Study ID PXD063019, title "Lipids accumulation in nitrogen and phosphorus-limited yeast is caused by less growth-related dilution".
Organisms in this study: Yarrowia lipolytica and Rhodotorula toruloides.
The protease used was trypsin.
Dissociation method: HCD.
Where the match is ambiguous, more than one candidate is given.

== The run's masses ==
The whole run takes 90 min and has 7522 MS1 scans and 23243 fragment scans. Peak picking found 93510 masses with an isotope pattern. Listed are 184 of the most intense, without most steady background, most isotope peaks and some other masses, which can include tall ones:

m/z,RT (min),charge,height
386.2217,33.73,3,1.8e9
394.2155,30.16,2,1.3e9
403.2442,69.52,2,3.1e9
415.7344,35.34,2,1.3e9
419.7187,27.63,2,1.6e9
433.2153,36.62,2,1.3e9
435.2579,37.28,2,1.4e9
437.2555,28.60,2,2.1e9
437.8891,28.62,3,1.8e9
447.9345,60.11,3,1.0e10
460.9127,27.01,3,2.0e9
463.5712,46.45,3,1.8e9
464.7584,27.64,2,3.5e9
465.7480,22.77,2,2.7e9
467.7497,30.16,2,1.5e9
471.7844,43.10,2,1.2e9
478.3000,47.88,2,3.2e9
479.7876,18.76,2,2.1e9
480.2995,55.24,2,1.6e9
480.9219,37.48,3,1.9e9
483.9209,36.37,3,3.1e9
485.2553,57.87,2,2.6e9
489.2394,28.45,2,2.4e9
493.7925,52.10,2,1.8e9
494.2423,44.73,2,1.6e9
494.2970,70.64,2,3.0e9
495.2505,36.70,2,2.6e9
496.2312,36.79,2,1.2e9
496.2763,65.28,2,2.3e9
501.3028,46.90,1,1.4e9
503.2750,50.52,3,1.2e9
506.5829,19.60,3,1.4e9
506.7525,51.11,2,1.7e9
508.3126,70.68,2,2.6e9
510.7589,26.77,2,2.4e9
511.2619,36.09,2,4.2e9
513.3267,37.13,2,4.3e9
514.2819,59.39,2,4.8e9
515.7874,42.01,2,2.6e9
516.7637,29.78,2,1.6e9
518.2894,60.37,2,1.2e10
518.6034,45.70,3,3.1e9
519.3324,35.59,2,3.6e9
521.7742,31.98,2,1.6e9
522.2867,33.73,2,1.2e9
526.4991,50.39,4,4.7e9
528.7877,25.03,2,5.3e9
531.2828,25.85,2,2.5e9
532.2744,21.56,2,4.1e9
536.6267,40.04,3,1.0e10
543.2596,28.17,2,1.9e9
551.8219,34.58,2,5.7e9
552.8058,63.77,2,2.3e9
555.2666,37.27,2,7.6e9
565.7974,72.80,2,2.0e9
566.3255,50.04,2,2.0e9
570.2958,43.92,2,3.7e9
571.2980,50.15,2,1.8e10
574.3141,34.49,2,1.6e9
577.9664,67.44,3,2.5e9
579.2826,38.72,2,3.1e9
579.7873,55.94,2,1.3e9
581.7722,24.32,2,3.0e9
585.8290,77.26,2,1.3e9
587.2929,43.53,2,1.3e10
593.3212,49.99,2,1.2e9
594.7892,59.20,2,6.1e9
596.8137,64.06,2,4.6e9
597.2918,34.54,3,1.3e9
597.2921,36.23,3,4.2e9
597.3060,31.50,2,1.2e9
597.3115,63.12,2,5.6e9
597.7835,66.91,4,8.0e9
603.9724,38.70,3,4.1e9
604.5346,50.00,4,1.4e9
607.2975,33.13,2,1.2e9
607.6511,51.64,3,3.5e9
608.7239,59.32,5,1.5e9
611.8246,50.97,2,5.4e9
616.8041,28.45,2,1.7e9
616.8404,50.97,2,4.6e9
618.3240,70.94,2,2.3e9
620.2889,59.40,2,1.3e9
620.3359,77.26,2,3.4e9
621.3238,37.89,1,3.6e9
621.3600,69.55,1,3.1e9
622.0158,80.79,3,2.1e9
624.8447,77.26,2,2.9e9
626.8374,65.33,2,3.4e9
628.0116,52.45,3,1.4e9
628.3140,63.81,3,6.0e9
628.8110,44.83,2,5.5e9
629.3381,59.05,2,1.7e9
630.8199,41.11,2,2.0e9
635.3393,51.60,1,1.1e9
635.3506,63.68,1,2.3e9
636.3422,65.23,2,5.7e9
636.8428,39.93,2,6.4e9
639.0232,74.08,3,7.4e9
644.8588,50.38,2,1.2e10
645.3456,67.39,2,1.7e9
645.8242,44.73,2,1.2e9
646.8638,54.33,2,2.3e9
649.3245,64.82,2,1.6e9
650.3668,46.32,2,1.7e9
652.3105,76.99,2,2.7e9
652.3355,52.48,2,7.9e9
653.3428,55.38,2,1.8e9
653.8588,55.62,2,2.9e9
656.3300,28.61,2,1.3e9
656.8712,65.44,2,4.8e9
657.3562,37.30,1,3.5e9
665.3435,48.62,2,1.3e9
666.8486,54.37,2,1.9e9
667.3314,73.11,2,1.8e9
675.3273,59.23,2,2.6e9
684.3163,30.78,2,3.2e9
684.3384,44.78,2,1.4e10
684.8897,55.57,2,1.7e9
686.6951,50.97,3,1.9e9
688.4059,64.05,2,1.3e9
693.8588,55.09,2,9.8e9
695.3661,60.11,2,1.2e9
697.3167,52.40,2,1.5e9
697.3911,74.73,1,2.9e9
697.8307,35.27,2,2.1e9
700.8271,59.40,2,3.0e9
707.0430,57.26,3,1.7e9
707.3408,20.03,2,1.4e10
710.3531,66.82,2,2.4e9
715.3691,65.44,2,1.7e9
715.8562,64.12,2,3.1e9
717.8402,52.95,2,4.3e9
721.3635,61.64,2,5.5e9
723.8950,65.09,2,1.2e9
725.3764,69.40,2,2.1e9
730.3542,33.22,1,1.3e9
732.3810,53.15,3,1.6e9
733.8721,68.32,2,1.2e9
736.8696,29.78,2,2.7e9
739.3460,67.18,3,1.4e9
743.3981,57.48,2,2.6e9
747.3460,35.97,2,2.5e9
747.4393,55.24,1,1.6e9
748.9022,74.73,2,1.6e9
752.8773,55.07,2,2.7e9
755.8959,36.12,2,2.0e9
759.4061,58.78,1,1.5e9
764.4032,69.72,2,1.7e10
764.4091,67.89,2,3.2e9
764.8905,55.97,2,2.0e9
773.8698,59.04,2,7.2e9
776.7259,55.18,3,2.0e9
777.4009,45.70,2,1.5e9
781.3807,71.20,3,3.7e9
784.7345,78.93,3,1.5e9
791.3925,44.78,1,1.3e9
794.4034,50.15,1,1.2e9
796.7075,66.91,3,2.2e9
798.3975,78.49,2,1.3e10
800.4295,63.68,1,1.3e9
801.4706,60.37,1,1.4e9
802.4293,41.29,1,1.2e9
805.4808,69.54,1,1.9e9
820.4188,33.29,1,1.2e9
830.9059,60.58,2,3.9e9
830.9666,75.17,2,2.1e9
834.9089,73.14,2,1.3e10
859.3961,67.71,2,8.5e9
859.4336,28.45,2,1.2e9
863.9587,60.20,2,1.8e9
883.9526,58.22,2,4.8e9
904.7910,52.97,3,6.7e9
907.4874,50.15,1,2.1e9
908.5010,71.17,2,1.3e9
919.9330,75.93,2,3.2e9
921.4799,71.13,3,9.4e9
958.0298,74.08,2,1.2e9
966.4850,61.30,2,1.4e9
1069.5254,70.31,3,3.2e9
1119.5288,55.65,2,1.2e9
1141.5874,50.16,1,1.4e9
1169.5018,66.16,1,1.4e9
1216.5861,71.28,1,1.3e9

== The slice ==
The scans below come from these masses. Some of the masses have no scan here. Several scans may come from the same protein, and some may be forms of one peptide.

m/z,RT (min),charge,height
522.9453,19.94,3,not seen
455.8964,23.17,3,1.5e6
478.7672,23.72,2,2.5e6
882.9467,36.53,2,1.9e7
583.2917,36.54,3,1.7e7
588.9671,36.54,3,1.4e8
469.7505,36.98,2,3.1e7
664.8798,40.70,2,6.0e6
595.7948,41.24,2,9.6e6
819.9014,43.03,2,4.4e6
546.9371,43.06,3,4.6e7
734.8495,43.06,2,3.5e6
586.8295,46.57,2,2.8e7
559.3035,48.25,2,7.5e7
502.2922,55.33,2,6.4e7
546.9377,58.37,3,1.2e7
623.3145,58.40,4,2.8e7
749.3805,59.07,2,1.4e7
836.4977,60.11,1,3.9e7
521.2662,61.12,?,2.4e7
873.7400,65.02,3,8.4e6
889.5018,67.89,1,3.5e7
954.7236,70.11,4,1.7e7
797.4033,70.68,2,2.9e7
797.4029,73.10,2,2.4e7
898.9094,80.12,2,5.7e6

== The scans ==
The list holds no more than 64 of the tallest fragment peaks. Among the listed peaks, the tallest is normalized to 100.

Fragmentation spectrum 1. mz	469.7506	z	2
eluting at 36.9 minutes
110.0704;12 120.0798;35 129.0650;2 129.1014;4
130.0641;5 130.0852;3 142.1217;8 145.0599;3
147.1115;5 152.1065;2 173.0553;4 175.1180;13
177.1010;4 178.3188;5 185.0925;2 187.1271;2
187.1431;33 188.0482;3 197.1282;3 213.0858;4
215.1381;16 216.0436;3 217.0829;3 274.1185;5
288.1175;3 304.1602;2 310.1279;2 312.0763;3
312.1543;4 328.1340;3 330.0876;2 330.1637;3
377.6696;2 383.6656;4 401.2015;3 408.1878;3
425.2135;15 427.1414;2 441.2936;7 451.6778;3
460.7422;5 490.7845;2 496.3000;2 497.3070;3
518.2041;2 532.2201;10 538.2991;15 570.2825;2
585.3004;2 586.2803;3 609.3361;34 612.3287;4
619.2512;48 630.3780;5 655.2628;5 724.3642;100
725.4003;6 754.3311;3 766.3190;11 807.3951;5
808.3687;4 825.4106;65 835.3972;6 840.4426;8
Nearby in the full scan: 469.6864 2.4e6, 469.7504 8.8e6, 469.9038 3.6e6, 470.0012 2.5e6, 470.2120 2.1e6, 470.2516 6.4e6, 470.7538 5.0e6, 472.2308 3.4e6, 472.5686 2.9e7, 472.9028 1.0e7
Possible identities:
- ITDALSYR, very high
Interpreted peaks: y6 724.3642, y7 825.4106, y5 609.3361, a2 187.1431, b2 215.1381, y3 425.2135, y4 538.2991, y1 175.1180, y7-H2O 807.3951, precursor-H2O 2+ 460.7422, y7-NH3 808.3687, b3-H2O 312.1543, b3 330.1637, int. TDA 288.1175, int. TD 217.0829, b2-H2O 197.1282, b4 401.2015, y3-NH3 408.1878

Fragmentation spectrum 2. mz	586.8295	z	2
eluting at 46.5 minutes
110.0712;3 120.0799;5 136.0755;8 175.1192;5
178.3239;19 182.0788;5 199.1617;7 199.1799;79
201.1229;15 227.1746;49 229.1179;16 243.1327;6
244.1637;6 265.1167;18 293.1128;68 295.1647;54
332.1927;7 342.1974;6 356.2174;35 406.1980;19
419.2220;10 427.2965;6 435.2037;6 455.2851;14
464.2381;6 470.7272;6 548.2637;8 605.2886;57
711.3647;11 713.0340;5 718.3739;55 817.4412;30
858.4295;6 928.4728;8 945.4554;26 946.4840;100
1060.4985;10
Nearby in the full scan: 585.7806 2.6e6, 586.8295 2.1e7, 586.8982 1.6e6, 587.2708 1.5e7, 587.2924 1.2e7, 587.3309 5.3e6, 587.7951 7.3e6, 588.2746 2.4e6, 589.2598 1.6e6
Possible identities:
- LIEVIGESGQK, very high
Interpreted peaks: y9 946.4840, a2 199.1799, y6 605.2886, y7 718.3739, b2 227.1746, b3 356.2174, y8 817.4412, int. EV 229.1179, int. EV-CO 201.1229, b4 455.2851, y4 419.2220, y5 548.2637, y9-H2O 928.4728, y3 332.1927, int. IE 243.1327

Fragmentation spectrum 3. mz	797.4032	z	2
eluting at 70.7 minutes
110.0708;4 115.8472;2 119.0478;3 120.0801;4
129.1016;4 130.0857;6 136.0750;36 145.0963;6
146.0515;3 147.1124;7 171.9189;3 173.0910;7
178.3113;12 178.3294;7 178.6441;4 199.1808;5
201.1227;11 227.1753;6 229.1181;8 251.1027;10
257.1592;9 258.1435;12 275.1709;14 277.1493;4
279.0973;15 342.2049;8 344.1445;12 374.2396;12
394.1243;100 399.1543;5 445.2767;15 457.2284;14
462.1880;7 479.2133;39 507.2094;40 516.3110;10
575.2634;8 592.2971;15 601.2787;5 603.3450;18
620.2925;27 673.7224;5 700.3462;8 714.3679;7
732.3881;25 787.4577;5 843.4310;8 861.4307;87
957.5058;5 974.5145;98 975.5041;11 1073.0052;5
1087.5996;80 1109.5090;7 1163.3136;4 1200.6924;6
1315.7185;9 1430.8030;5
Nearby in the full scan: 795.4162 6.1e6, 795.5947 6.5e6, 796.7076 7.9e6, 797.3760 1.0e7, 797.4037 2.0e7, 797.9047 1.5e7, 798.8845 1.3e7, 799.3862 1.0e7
Possible identities:
- YDDILIEESAAVQK, very high
Interpreted peaks: b3 394.1243, y9 974.5145, y8 861.4307, y10 1087.5996, b4 507.2094, a4 479.2133, immonium Y 136.0750, b5 620.2925, y7 732.3881, y6 603.3450, y4 445.2767, b2 279.0973, a5 592.2971, int. DDIL 457.2284, y2 275.1709, y2-NH3 258.1435, y3 374.2396, int. DDI 344.1445, int. DI-CO 201.1227, y5 516.3110, a2 251.1027, y2-H2O 257.1592, y12 1315.7185, int. DIL 342.2049, int. DI 229.1181, y1 147.1124, y11 1200.6924, y1-NH3 130.0857, int. IL 227.1753, int. IL-CO 199.1808, y1-H2O 129.1016

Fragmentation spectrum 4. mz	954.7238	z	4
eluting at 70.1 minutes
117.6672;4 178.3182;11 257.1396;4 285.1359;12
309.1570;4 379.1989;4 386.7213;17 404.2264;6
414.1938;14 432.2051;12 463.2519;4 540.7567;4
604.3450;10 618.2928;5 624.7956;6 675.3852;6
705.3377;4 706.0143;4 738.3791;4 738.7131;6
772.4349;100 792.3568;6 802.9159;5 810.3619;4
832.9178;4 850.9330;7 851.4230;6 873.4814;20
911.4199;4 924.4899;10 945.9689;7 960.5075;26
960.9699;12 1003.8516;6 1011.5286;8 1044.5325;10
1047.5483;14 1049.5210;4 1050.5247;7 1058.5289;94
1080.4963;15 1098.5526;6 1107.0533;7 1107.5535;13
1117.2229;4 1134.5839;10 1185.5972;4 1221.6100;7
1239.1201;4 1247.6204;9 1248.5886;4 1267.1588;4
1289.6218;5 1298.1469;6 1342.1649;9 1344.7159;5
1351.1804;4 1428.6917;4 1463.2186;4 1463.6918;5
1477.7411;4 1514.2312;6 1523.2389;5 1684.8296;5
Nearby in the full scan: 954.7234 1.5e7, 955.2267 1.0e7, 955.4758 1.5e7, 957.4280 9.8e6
Possible identities:
- HFFPNEPPNPALDWTRPVPPPSTSSSSTPASLQTR, very high
Interpreted peaks: y7 772.4349, b18 2+ 1058.5289, y9 960.5075, y8 873.4814, y7 2+ 386.7213, b9 1080.4963, y10 1047.5483, b3-H2O 414.1938, b19 2+ isotope 1107.5535, b3 432.2051, b2 285.1359, y11 1134.5839, y5 604.3450, b22 2+ 1247.6204, y12 1221.6100, y17 2+ 850.9330, b19 2+ 1107.0533, y6 675.3852, b23 2+ 1298.1469, b19-NH3 2+ 1098.5526, b19 3+ isotope 738.7131, b28-NH3 2+ 1514.2312, y3 404.2264, b11 2+ 624.7956, b27-NH3 2+ 1463.6918, b23-NH3 2+ 1289.6218, b22-NH3 2+ 1239.1201, b11 1248.5886, b9 2+ 540.7567, int. PPN 309.1570, b18 3+ 706.0143, a2 257.1396, b27-H2O 2+ 1463.2186, b18-H2O 2+ 1049.5210, b26 2+ 1428.6917, b19 3+ 738.3791, int. PPPS 379.1989

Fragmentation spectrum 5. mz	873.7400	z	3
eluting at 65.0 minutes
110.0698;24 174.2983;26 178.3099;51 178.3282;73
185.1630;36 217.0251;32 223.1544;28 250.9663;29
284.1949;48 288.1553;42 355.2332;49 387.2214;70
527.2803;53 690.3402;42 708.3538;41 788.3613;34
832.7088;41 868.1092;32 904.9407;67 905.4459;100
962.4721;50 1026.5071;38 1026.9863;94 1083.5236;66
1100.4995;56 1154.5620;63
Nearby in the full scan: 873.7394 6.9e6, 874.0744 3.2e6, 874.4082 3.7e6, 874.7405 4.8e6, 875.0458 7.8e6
Possible identities: no confident match

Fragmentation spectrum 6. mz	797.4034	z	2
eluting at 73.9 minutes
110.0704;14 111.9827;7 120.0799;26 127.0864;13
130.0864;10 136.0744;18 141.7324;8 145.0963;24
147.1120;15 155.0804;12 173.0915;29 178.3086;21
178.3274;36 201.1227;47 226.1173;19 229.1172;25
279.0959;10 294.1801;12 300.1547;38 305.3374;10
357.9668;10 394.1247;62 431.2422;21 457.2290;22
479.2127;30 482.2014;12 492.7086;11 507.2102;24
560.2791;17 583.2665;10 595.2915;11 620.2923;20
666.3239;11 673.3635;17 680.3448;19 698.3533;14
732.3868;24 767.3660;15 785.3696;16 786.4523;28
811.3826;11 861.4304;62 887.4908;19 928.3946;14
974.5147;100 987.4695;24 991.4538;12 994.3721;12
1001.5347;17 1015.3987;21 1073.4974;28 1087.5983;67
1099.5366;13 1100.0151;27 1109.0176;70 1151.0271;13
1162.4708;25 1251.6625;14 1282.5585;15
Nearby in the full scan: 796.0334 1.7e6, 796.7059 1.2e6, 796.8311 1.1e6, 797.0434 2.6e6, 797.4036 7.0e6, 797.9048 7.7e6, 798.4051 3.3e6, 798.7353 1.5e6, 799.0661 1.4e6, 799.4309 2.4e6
Same precursor as scan 3, but 3 min later. The peaks in common include scan 3's b3, b4, b5, y1, y7, y8, y9 and y10.
Possible identities:
- YDDILIEESAAVQK, very high
Interpreted peaks: y9 974.5147, y10 1087.5983, y8 861.4304, b3 394.1247, a4 479.2127, y7 732.3868, b4 507.2102, int. DDIL 457.2290, b5 620.2923, immonium Y 136.0744, y1 147.1120, b8 991.4538, y1-NH3 130.0864, b2 279.0959

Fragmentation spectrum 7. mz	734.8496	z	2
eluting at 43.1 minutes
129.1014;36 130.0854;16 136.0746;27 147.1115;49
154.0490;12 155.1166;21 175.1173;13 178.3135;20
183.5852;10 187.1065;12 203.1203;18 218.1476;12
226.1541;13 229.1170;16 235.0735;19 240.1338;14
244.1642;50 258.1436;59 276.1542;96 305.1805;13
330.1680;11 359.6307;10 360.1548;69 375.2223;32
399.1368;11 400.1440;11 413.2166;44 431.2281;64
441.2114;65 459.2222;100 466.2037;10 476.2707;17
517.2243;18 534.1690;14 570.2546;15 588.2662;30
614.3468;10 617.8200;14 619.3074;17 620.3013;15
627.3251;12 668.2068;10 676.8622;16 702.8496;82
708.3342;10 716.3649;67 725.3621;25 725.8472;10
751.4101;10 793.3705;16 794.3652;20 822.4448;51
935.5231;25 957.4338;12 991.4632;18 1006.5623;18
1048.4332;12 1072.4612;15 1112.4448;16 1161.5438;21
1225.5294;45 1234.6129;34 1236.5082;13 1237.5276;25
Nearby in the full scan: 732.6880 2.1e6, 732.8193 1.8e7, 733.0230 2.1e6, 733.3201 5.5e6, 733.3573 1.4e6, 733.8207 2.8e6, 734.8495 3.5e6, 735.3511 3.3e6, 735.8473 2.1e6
Possible identities:
- SM[+15.9949]C[+125.0477]AIAHQELPK, very high
Interpreted peaks: precursor-CH4SO 2+ 702.8496, y7 822.4448, y2 244.1642, y1 147.1115, b10 1225.5294, y1-H2O 129.1014, y10 1234.6129, y8 935.5231, b2 235.0735, y9 1006.5623, y1-NH3 130.0854, b9 1112.4448, b4 534.1690, y10 2+ 617.8200, y2-H2O 226.1541, y5 614.3468, precursor-H2O 2+ 725.8472, y6 751.4101, int. AHQE 466.2037

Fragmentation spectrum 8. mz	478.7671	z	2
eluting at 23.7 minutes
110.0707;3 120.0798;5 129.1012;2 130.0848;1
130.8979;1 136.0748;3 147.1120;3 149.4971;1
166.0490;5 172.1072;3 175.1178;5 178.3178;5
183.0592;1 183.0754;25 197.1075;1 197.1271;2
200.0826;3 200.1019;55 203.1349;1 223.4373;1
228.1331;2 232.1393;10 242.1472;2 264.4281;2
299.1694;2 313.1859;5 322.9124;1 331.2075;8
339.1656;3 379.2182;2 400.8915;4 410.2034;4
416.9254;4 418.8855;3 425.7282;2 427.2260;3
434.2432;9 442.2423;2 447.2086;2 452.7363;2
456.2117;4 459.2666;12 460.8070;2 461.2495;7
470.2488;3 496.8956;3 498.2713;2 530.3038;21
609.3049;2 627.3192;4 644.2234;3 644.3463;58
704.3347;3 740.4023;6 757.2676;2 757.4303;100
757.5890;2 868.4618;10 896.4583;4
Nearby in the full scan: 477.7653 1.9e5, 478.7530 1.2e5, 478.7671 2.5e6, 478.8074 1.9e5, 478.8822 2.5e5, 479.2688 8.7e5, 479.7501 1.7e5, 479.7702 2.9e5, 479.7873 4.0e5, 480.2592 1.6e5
Possible identities:
- AQLNAQVGR, very high
Interpreted peaks: y7 757.4303, y6 644.3463, b2 200.1019, b2-NH3 183.0754, y5 530.3038, y4 459.2666, y2 232.1393, y8-NH3 868.4618, y3 331.2075, y7-NH3 740.4023, b3 313.1859, y1 175.1178, b4-NH3 410.2034, y6-NH3 627.3192, b4 427.2260, precursor-NH3 2+ 470.2488, a2 172.1072, y4-NH3 442.2423, y7 2+ 379.2182, int. LNA 299.1694, int. QL 242.1472, b5 498.2713, int. LN 228.1331

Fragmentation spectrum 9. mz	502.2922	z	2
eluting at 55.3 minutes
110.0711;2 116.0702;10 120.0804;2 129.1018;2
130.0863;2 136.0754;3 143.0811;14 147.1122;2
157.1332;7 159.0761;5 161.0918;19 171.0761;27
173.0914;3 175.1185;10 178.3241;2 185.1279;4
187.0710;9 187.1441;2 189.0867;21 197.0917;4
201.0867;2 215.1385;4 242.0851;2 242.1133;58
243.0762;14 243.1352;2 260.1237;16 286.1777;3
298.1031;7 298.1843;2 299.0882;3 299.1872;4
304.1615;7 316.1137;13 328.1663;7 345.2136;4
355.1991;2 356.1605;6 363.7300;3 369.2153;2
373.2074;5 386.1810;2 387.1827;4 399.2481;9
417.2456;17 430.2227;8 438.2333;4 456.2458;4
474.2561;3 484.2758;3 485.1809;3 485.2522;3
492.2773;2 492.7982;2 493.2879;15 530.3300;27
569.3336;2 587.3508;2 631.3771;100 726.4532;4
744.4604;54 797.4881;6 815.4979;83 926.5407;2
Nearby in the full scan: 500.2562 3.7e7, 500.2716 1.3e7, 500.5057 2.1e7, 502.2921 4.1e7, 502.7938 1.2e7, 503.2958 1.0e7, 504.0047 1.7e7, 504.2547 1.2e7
Possible identities:
- STALTILER, very high
Interpreted peaks: y5 631.3771, y7 815.4979, b3-H2O 242.1133, y6 744.4604, y4 530.3300, b2-H2O 171.0761, b2 189.0867, a2 161.0918, y3 417.2456, b3 260.1237, precursor-H2O 2+ 493.2879, y1 175.1185, y7-H2O 2+ 399.2481, int. AL-CO 157.1332, y2 304.1615, y7-H2O 797.4881, b4 373.2074, b5-H2O 456.2458, int. LT 215.1385, a4 345.2136, int. AL 185.1279, y6-H2O 726.4532, int. TA 173.0914, int. TAL 286.1777, b5 474.2561, y6-H2O 2+ 363.7300, b4-H2O 355.1991, b6-H2O 569.3336, int. LT-CO 187.1441, int. LE 243.1352

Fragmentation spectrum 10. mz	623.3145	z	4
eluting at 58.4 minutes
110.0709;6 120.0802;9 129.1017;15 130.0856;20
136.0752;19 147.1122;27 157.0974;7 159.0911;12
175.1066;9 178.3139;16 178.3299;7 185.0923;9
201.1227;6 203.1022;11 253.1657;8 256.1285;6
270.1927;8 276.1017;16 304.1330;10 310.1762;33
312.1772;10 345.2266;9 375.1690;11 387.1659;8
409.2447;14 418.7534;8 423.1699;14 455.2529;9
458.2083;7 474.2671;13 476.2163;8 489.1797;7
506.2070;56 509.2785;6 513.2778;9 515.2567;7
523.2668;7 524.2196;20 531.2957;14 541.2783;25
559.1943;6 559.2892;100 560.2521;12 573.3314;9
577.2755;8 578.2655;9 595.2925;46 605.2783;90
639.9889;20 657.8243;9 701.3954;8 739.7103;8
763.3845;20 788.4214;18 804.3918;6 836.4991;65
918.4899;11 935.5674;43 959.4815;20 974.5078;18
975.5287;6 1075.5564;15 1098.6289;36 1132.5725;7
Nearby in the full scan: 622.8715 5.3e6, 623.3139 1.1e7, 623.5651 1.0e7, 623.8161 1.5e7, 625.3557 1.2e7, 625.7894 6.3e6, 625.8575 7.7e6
Possible identities:
- TTAAIDPHVTGHDVTWSQVEGLR, high
Interpreted peaks: y17 2+ 959.4815, y17 3+ 639.9889, y21 3+ 763.3845, y7 788.4214, y8 974.5078, y9 1075.5564, y4 474.2671, immonium W 159.0911, b2 203.1022, a2 175.1066, y5 573.3314, y3 345.2266, b2-H2O 185.0923, y20 3+ 739.7103, y2-H2O 270.1927, y6 701.3954, b3-H2O 256.1285, immonium H 110.0709

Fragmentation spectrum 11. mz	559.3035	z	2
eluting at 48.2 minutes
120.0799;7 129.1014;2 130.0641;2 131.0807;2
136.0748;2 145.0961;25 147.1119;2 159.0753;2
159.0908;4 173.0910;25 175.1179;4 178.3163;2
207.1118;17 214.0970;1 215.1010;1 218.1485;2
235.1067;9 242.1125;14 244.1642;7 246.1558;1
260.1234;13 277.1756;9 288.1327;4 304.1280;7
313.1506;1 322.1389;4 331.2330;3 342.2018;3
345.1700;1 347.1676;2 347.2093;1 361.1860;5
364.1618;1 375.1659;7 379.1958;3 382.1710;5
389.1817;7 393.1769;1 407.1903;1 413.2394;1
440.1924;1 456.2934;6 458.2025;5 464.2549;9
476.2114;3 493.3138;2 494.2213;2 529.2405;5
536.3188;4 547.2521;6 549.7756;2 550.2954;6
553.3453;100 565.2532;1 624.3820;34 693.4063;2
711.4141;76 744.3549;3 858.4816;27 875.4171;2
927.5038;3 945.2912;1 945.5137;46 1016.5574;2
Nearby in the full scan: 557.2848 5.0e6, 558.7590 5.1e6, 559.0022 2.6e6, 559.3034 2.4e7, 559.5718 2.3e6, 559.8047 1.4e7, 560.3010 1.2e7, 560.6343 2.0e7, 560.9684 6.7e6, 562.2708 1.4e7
Possible identities:
- TASFSAPPLAR, very high
Interpreted peaks: y5 553.3453, y7 711.4141, y9 945.5137, y6 624.3820, y8 858.4816, b2 173.0910, a2 145.0961, int. SF-CO 207.1118, b3-H2O 242.1125, b3 260.1234, int. SF 235.1067, y9-H2O 2+ 464.2549, y5 2+ 277.1756, int. SFS-H2O 304.1280, b4-H2O 389.1817, immonium F 120.0799, y4 456.2934, b6-H2O 547.2521, precursor-H2O 2+ 550.2954, y5-NH3 536.3188, int. SFS 322.1389, y1 175.1179, y9-H2O 927.5038, a4 379.1958, b5-H2O 476.2114, int. AS-CO 131.0807, int. AS 159.0753, y7-H2O 693.4063, y10 1016.5574, b5 494.2213, int. ASFS 393.1769, b4 407.1903, y2 246.1558, y7-H2O 2+ 347.2093

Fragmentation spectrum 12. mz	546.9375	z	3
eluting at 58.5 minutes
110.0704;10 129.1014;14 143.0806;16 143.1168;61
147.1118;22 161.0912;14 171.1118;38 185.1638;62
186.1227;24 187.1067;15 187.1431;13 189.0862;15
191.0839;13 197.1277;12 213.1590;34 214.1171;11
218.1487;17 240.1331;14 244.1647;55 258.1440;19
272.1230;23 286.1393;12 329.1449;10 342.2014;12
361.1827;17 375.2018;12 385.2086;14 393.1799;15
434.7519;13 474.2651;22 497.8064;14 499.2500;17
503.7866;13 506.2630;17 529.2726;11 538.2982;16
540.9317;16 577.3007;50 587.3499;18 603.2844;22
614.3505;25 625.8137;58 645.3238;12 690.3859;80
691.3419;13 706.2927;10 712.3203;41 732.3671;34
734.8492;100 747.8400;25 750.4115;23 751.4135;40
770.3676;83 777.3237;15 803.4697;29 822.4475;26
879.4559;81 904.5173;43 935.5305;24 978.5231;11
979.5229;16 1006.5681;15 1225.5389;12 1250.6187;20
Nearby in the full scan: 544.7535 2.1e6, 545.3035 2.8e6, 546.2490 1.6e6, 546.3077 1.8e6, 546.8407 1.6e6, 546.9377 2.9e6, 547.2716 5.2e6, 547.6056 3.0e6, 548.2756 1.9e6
Relative to scan 7, the neutral mass is about 170.11 Da heavier. The peaks in common include that scan's y1, y2, y5, y6, y7, y8 and y9.
Possible identities:
- VASM[+15.9949]C[+125.0477]AIAHQELPK, very high
Interpreted peaks: y12 2+ 734.8492, y13 2+ 770.3676, a2 143.1168, y2 244.1647, y6 751.4135, b2 171.1118, y7 822.4475, y5 614.3505, y8 935.5305, y1 147.1118, b3 258.1440, precursor-H2O 3+ 540.9317, y9 1006.5681, y1-H2O 129.1014, b3-H2O 240.1331, y9 2+ 503.7866, immonium H 110.0704

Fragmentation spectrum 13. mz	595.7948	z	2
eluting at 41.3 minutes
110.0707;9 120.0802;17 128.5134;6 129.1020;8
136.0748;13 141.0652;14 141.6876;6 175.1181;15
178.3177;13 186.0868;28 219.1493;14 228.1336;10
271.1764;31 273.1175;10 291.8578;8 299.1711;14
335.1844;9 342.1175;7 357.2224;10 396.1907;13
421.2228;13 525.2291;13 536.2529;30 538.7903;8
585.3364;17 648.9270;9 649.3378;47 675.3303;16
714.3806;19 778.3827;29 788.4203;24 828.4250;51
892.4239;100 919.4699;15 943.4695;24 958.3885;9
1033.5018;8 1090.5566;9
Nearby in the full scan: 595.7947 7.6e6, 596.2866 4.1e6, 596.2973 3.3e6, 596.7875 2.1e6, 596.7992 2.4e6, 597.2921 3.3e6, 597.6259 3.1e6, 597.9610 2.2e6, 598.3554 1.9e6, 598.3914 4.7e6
Possible identities:
- GGAINELDVM[+15.9949]R, very high
Interpreted peaks: y7 892.4239, y7-CH4SO 828.4250, y5 649.3378, a4 271.1764, y4 536.2529, y6 778.3827, b3 186.0868, y6-CH4SO 714.3806, y5-CH4SO 585.3364, y1 175.1181, b4 299.1711, b6-NH3 525.2291, y3 421.2228, b5-NH3 396.1907, y3-CH4SO 357.2224, int. IN 228.1336
Probably co-isolated: TGNMLNDADIK (2+, m/z 596.29): b3 273.1175, y6 675.3303, y7 788.4203, y9 1033.5018

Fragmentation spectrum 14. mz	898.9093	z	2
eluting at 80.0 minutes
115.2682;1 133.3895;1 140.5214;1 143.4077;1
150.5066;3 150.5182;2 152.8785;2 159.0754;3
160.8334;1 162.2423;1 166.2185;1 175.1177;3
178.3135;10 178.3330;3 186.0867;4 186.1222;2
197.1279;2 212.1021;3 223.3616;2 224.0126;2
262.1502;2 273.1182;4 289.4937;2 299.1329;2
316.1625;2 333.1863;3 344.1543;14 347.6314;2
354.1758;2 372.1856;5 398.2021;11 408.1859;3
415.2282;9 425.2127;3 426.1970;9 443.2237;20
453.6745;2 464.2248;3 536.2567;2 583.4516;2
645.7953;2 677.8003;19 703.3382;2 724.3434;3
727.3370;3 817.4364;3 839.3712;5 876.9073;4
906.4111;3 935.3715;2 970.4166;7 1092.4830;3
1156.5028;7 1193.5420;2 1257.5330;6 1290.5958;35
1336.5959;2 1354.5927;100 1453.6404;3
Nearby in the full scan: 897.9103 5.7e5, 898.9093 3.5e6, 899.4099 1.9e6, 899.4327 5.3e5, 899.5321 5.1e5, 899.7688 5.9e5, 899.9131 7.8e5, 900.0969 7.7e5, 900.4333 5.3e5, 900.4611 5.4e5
Possible identities:
- ASANVPTWMDM[+15.9949]IMASR, high
Interpreted peaks: y11 1354.5927, y11-CH4SO 1290.5958, b5 443.2237, y11 2+ 677.8003, b4 344.1543, a5 415.2282, b5-NH3 426.1970, y8 970.4166, y9 1156.5028, y10 1257.5330, int. SANV 372.1856, y7 839.3712, int. AN 186.0867, int. SAN 273.1182, y6 724.3434, y12 2+ 727.3370, b3-H2O 212.1021, y1 175.1177, y4 464.2248, y12 1453.6404, b5-H2O 425.2127, b2 159.0754, y8-CH4SO 906.4111, y3 333.1863, y11-H2O 1336.5959, y10-CH4SO 1193.5420, y2 262.1502, y11-CH4SO 2+ 645.7953, y3-NH3 316.1625, int. VP 197.1279

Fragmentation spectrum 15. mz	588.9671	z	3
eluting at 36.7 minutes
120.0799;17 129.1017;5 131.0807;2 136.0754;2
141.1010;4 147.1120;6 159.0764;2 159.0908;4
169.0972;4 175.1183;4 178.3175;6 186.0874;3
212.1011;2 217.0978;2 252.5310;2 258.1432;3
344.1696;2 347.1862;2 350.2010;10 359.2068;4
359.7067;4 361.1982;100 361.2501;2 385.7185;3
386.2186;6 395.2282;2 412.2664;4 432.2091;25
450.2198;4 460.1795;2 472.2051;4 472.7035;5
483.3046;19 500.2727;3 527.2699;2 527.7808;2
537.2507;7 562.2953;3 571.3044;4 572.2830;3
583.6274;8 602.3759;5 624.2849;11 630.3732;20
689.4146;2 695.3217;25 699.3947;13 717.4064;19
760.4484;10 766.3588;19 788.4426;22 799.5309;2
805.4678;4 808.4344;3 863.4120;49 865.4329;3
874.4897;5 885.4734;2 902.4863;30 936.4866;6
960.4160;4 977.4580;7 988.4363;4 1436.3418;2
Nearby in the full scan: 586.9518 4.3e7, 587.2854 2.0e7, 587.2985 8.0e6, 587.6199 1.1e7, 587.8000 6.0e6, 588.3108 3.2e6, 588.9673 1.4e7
Possible identities:
- RALAAFSANPAASSSSEK, very high
Interpreted peaks: y9 863.4120, b9 902.4863, y9 2+ 432.2091, y7 695.3217, b8 788.4426, b6 630.3732, b5 483.3046, b7 717.4064, y8 766.3588, immonium F 120.0799, b7-H2O 699.3947, y6 624.2849, b7-H2O 2+ 350.2010, a8 760.4484, y10 977.4580, y5 537.2507, y1 147.1120, a9 874.4897, y1-H2O 129.1017, a6 602.3759, int. PA 169.0972, b12 2+ 571.3044, int. PA-CO 141.1010, b7 2+ 359.2068, y4 450.2198, b4 412.2664, y2-H2O 258.1432, b10 2+ 500.2727, int. AN 186.0874, b8-H2O 2+ 385.7185, a7 689.4146, y4-NH3 2+ 217.0978, int. SA-CO 131.0807, int. NP 212.1011, int. SA 159.0764

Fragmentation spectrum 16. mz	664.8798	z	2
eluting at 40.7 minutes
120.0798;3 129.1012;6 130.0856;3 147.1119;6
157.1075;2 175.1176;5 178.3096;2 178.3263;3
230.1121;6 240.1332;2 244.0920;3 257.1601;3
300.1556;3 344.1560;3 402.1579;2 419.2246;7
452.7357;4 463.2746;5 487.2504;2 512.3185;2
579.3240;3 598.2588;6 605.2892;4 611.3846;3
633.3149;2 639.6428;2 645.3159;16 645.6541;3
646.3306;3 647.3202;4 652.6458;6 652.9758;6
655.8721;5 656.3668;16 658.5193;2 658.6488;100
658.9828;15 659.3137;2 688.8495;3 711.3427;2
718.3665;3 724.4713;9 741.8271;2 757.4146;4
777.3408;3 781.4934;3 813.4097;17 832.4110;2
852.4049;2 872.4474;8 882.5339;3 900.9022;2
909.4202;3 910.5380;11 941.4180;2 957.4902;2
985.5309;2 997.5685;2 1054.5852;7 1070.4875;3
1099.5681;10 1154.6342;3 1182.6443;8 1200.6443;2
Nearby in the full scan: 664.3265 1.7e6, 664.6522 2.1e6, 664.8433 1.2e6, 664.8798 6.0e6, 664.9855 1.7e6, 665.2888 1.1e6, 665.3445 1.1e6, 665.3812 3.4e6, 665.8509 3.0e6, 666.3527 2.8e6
Relative to scan 2, this peptide measures about 156.10 Da heavier. Shared peaks include that scan's y4, y6 and y7. Shifted by that mass: that scan's b3 to 512.3185 (b4 here), b4 to 611.3846 (b5 here).
Possible identities:
- RLIEVIGESGQK, very high
Interpreted peaks: precursor-NH3 2+ 656.3668, b8 910.5380, b6 724.4713, b11 1182.6443, y4 419.2246, b10 1054.5852, y1-H2O 129.1012, y1 147.1119, precursor-H2O 2+ 655.8721, y6 605.2892, b7 781.4934, a8 882.5339, y1-NH3 130.0856, b5 611.3846, y2-H2O 257.1601, y11-H2O 1154.6342, int. IGE 300.1556, y7 718.3665, b4 512.3185, b9 997.5685

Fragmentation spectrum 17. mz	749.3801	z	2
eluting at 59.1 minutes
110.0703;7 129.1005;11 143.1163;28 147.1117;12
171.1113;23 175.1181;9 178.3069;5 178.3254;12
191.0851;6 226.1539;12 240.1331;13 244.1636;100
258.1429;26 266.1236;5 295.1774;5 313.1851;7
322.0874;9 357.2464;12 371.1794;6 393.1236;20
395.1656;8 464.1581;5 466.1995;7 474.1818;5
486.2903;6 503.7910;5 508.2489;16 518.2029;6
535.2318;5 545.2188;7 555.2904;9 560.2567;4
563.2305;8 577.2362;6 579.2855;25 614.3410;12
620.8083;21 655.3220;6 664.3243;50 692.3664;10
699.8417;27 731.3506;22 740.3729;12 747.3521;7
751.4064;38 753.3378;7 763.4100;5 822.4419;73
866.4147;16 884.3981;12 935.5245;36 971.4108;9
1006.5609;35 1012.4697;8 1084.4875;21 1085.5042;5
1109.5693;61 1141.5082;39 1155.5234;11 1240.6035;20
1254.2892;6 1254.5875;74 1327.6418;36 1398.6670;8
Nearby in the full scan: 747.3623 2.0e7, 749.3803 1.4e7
Relative to scan 12, the neutral mass is about 141.05 Da lighter. Shared peaks include scan 12's y1, y2, y5, y6, y7, y8, y9 and y9 2+. Shifted by that mass, divided by the ion's charge: that scan's y12 2+ to 664.3243, y13 2+ to 699.8417.
Possible identities:
- VASMCAIAHQELPK, very high
Interpreted peaks: y2 244.1636, b12 1254.5875, y7 822.4419, y10 1109.5693, y12 2+ 664.3243, b11 1141.5082, y6 751.4064, y12 1327.6418, y8 935.5245, y9 1006.5609, a2 143.1163, y13 2+ 699.8417, b3 258.1429, b2 171.1113, y11 2+ 620.8083, int. ASMC 393.1236, y11 1240.6035, int. HQEL 508.2489, b3-H2O 240.1331, precursor-H2O 2+ 740.3729, y1 147.1117, b9 884.3981, y2-H2O 226.1539, y5 614.3410, y3 357.2464, y1-H2O 129.1005, y10 2+ 555.2904, int. SMC 322.0874, int. HQE 395.1656, y13 1398.6670, b6 563.2305, b10 1012.4697, int. AHQE 466.1995, immonium H 110.0703, b6-H2O 545.2188, b8 747.3521, y4 486.2903, y12-H2O 2+ 655.3220, b5-H2O 474.1818, int. HQ 266.1236, y9 2+ 503.7910, a6 535.2318

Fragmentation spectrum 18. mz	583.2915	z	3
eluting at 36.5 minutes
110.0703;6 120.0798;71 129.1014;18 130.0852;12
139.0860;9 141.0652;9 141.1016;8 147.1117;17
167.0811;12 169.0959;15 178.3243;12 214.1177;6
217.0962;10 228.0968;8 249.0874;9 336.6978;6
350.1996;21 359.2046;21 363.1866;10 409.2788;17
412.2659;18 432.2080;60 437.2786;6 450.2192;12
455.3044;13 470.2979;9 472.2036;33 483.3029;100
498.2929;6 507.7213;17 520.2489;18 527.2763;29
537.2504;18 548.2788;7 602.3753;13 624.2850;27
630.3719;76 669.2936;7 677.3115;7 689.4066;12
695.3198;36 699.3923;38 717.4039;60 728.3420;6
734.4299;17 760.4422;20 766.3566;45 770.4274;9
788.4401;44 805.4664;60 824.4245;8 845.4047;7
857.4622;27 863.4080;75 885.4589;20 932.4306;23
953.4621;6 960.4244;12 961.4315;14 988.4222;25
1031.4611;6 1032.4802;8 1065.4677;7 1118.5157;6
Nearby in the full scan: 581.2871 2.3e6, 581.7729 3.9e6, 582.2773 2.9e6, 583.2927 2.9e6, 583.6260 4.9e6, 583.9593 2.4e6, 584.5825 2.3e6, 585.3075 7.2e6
Compared with scan 15, this peptide measures about 17.03 Da lighter. Recurring here: that scan's y1, y4, y5, y6, y7, y8, y9 and y9 2+. Moved by the same mass: that scan's b9 to 885.4589, y10 to 960.4244.
Possible identities:
- RALAAFSAN[-17.0265]PAASSSSEK, high
Interpreted peaks: b5 483.3029, b6 630.3719, y9 863.4080, immonium F 120.0798, y9 2+ 432.2080, b7 717.4039, y8 766.3566, b8 788.4401, b7-H2O 699.3923, y7 695.3198, y10-NH3 2+ 472.2036, b11 2+ 527.2763, a9 857.4622, y6 624.2850, b7 2+ 359.2046, b7-H2O 2+ 350.1996, a8 760.4422, b9 885.4589, y5 537.2504, y1-H2O 129.1014, b4 412.2659, y1 147.1117, y11-NH3 2+ 507.7213, int. PA 169.0959, y10 isotope 961.4315, a6 602.3753, a5 455.3044, y10 960.4244, y1-NH3 130.0852, y4 450.2192, a7 689.4066, y3 363.1866, b8-H2O 770.4274, int. PA-CO 141.1016, y9-H2O 845.4047, y7-H2O 677.3115, b16-NH3 2+ 728.3420, y11 1031.4611

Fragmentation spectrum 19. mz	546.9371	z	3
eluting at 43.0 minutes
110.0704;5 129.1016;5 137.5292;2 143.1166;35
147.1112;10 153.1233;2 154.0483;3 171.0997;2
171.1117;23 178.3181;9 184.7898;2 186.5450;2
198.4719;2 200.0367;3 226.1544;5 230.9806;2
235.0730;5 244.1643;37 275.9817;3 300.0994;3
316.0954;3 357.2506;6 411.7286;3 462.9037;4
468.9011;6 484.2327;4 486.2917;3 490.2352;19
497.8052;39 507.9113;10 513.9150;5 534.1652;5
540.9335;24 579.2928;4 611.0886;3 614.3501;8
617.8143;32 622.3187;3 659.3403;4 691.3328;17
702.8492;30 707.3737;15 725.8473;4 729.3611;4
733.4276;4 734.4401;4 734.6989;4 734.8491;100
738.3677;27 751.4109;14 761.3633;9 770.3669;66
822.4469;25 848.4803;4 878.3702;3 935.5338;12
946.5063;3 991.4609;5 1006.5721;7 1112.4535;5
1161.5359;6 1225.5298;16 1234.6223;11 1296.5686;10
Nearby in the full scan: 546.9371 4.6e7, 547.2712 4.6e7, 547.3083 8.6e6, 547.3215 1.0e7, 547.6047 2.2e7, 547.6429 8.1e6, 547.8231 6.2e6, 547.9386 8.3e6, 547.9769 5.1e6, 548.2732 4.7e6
Same precursor as scan 12, but 15 min earlier. The peaks in common include that scan's y2, y5, y6, y7, y8, y9, y12 2+ and y13 2+.
Possible identities:
- VASM[+15.9949]C[+125.0477]AIAHQELPK, very high
Interpreted peaks: y12 2+ 734.8491, y13 2+ 770.3669, y2 244.1643, a2 143.1166, y10 2+ 617.8143, y12-CH4SO 2+ 702.8492, y13-CH4SO 2+ 738.3677, y7 822.4469, precursor-H2O 3+ 540.9335, b2 171.1117, y12 3+ 490.2352, y11 2+ 691.3328, y6 751.4109, y8 935.5338, y10 1234.6223, y1 147.1112, y13-H2O 2+ 761.3633, y5 614.3501, y9 1006.5721, y3 357.2506, immonium H 110.0704, int. SM[+15.9949] 235.0730, y2-H2O 226.1544, y1-H2O 129.1016, y13 3+ 513.9150, int. ASM[+15.9949]C[+125.0477] 534.1652, y12-H2O 2+ 725.8473, y4 486.2917, int. C[+125.0477]A 300.0994, y7 2+ 411.7286

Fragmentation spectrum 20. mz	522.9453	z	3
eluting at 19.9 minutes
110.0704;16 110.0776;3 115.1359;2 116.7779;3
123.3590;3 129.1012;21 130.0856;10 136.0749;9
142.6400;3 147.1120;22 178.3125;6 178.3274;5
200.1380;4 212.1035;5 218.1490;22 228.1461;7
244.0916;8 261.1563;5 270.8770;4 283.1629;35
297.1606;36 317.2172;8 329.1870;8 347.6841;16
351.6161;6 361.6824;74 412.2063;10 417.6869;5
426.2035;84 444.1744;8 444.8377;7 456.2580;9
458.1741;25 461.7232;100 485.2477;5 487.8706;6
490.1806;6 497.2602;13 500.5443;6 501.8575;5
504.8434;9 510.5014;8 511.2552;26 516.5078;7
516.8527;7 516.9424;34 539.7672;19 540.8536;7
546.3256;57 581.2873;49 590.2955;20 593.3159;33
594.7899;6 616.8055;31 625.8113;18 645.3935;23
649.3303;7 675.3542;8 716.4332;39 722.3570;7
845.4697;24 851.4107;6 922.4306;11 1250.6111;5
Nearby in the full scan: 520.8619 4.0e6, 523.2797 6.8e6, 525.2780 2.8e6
Possible identities:
- LRGEHEEAVGTAVAK, very high
Interpreted peaks: b8 2+ 461.7232, b7 2+ 426.2035, b6 2+ 361.6824, y6 546.3256, b11-H2O 2+ 581.2873, y8 716.4332, b5 2+ 297.1606, precursor-H2O 3+ 516.9424, b5 593.3159, b12-H2O 2+ 616.8055, b9 2+ 511.2552, y9 845.4697, y7 645.3935, y2 218.1490, y1 147.1120, y1-H2O 129.1012, b11 2+ 590.2955, b10 2+ 539.7672, b12 2+ 625.8113, immonium H 110.0704, b8 922.4306, y1-NH3 130.0856, b4 456.2580, b13 2+ 675.3542, y3 317.2172, b6 722.3570, y13 2+ 649.3303, b7 851.4107, b7-NH3 2+ 417.6869, b12 1250.6111, y14 3+ 485.2477, y2-H2O 200.1380

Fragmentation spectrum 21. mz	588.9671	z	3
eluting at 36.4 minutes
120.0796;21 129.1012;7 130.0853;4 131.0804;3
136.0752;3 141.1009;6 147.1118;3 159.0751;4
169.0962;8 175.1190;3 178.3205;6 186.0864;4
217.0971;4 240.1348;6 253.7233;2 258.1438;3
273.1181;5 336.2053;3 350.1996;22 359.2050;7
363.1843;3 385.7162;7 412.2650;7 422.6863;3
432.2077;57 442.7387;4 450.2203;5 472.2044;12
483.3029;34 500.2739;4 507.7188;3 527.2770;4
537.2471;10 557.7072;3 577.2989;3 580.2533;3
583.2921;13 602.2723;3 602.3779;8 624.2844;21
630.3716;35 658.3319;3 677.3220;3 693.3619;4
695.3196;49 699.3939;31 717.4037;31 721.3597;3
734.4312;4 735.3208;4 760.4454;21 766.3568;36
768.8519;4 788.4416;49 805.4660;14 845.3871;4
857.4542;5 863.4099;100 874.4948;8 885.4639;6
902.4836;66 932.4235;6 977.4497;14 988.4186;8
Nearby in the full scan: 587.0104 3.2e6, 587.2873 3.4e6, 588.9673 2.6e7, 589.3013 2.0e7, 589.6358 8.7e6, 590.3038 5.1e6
Same precursor as scan 15 and at about the same time. Shared peaks include scan 15's y4, y5, y6, y7, y8, y9, y9 2+ and y10.
Possible identities:
- RALAAFSANPAASSSSEK, very high
Interpreted peaks: y9 863.4099, b9 902.4836, y9 2+ 432.2077, b8 788.4416, y7 695.3196, y8 766.3568, b6 630.3716, b5 483.3029, b7 717.4037, b7-H2O 699.3939, b7-H2O 2+ 350.1996, immonium F 120.0796, y6 624.2844, a8 760.4454, y10 977.4497, precursor-NH3 3+ 583.2921, y5 537.2471, a6 602.3779, int. PA 169.0962, b7 2+ 359.2050, b4 412.2650, y1-H2O 129.1012, b8-H2O 2+ 385.7162, int. PA-CO 141.1009, b9-NH3 885.4639, int. PAA 240.1348, int. SAN 273.1181, y4 450.2203, int. SA 159.0751, int. AN 186.0864, b10 2+ 500.2739, y9-H2O 845.3871, y4-NH3 2+ 217.0971, y1-NH3 130.0853, b9-H2O 2+ 442.7387, b11-NH3 2+ 527.2770, y1 147.1118, int. SA-CO 131.0804, y2-H2O 258.1438, y3 363.1843, y14 2+ 677.3220, b14 2+ 658.3319

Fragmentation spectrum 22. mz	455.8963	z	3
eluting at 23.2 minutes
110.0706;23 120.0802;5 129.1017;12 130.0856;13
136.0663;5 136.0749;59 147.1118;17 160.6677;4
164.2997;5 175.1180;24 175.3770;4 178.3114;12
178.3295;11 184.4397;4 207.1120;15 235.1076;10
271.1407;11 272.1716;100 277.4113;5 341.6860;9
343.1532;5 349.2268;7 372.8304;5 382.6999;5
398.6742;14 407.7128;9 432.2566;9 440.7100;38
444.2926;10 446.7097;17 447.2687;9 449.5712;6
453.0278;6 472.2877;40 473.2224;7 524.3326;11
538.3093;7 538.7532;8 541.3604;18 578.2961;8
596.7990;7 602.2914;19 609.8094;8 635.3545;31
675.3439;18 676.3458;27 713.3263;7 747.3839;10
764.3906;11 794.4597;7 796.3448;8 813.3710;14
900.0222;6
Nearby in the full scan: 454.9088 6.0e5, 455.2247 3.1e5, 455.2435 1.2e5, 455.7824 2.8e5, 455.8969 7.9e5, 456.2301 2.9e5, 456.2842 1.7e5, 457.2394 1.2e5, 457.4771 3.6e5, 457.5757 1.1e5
Possible identities:
- TRTLYETNDPR, moderate
Interpreted peaks: y2 272.1716, immonium Y 136.0749, b4 472.2877, b5 635.3545, y1 175.1180, y5 602.2914, b6 764.3906, a4 444.2926, b9-H2O 2+ 538.7532, y6-H2O 713.3263, b6 2+ 382.6999

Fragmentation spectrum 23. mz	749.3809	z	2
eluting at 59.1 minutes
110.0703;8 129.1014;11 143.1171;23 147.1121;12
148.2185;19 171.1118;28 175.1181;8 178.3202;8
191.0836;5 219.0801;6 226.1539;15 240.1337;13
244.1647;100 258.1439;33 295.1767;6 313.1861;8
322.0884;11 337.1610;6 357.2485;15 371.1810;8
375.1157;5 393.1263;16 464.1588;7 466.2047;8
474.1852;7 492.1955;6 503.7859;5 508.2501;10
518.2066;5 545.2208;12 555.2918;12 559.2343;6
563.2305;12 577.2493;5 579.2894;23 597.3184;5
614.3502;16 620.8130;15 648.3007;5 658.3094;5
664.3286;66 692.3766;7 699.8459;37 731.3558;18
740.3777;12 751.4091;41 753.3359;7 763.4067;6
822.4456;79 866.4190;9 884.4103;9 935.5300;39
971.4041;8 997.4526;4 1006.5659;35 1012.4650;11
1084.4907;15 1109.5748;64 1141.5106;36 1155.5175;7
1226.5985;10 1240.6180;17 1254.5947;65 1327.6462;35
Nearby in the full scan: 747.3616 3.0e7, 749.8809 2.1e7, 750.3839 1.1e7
The same precursor as scan 17 and at about the same time. Recurring here: scan 17's y9 2+, y10, y10 2+, y11, y11 2+, y12, y12 2+ and y13 2+.
Possible identities:
- VASMCAIAHQELPK, very high
Interpreted peaks: y2 244.1647, y7 822.4456, y12 2+ 664.3286, b12 1254.5947, y10 1109.5748, y6 751.4091, y8 935.5300, y13 2+ 699.8459, b11 1141.5106, y9 1006.5659, y12 1327.6462, b3 258.1439, b2 171.1118, a2 143.1171, y11 1240.6180, int. ASMC 393.1263, y5 614.3502, y2-H2O 226.1539, y3 357.2485, y11 2+ 620.8130, b3-H2O 240.1337, y1 147.1121, b6 563.2305, y10 2+ 555.2918, b6-H2O 545.2208, precursor-H2O 2+ 740.3777, y1-H2O 129.1014, b10 1012.4650, int. SMC 322.0884, int. HQEL 508.2501, a12 1226.5985, b9 884.4103, immonium H 110.0703, int. AHQE 466.2047, b5-H2O 474.1852, int. AHQ 337.1610, b5 492.1955, int. SM 219.0801, int. SM-CO 191.0836, b7-H2O 658.3094, y9 2+ 503.7859, y5-NH3 597.3184

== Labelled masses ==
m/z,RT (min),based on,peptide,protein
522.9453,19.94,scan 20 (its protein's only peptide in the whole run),LRGEHEEAVGTAVAK,BY PROTMAP: gi|472582083|gb|EMS19785.1| protein kinase IKS1 [Rhodosporidium toruloides NP11] (A0A0K3CIS7) (rests on one peptide)
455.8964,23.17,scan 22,TRTLYETNDPR (uncertain),"Cytoplasm protein (A0A511KMF0), if the peptide is right"
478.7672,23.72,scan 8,AQLNAQVGR,Cytoplasm protein (A0A511KMF0)
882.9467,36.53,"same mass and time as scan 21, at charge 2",RALAAFSANPAASSSSEK,Aldehyde dehydrogenase (A0A061BG46)
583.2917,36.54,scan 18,RALAAFSAN[-17.0265]PAASSSSEK,Aldehyde dehydrogenase (A0A061BG46)
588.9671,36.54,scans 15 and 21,RALAAFSANPAASSSSEK,Aldehyde dehydrogenase (A0A061BG46)
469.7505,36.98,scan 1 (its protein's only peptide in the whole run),ITDALSYR,phosphatidate phosphatase (A0A0K3C714) (rests on one peptide)
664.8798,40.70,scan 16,RLIEVIGESGQK,YL1 nuclear protein-domain containing protein (A0A0K3CK03)
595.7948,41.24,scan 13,GGAINELDVM[+15.9949]R,Cytoplasm protein (A0A511KMF0)
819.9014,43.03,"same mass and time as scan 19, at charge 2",VASM[+15.9949]C[+125.0477]AIAHQELPK,Complex III subunit 7 (A0A2T0A7X4)
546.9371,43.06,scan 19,VASM[+15.9949]C[+125.0477]AIAHQELPK,Complex III subunit 7 (A0A2T0A7X4)
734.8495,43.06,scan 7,SM[+15.9949]C[+125.0477]AIAHQELPK,Complex III subunit 7 (A0A2T0A7X4)
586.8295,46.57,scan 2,LIEVIGESGQK,YL1 nuclear protein-domain containing protein (A0A0K3CK03)
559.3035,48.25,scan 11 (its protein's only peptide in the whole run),TASFSAPPLAR,BY PROTMAP: gi|647397673|emb|CDR40909.1| RHTO0S05e08636g1_1 [Rhodosporidium toruloides] (A0A0K3CNC3) (rests on one peptide)
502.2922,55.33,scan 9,STALTILER,Uncharacterized protein (A0A2T0A144)
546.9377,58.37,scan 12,VASM[+15.9949]C[+125.0477]AIAHQELPK,Complex III subunit 7 (A0A2T0A7X4)
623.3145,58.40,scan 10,TTAAIDPHVTGHDVTWSQVEGLR,Uncharacterized protein (A0A2T0A144)
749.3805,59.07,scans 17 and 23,VASMCAIAHQELPK,Complex III subunit 7 (A0A2T0A7X4)
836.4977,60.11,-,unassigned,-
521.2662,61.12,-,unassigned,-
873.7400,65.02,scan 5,unassigned,-
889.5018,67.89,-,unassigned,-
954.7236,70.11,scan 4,HFFPNEPPNPALDWTRPVPPPSTSSSSTPASLQTR,Uncharacterized protein (A0A2T0A144)
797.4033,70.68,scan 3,YDDILIEESAAVQK,Complex III subunit 7 (A0A2T0A7X4)
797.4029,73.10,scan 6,YDDILIEESAAVQK,Complex III subunit 7 (A0A2T0A7X4)
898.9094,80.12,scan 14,ASANVPTWMDM[+15.9949]IMASR,Aldehyde dehydrogenase (A0A061BG46)

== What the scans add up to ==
- Scans 2 and 16: 2 peptides of YL1 nuclear protein-domain containing protein (FGENESH: predicted gene_12.40, A0A0K3CK03). These scans cover residues 312-323 of its 642 residues.
- Scans 3, 6, 7, 12, 17, 19 and 23: 3 peptides of Complex III subunit 7 (AAT19DRAFT_15681, A0A2T0A7X4). These scans cover residues 42-55 and 74-87 of its 123 residues.
- Scans 4, 9 and 10: 3 peptides of Uncharacterized protein (AAT19DRAFT_9818, A0A2T0A144). These scans cover residues 313-347, 399-407 and 684-706 of its 1303 residues.
- Scans 8 and 13: 2 peptides of Cytoplasm protein (Rt10032_c15g5565, A0A511KMF0). These scans cover residues 184-192 and 1470-1480 of its 1927 residues. Scan 22 may belong here too.
- Scans 14, 15, 18 and 21: 2 peptides of Aldehyde dehydrogenase (FGENESH: predicted gene_9.37, A0A061BG46). These scans cover residues 274-291 and 449-464 of its 504 residues.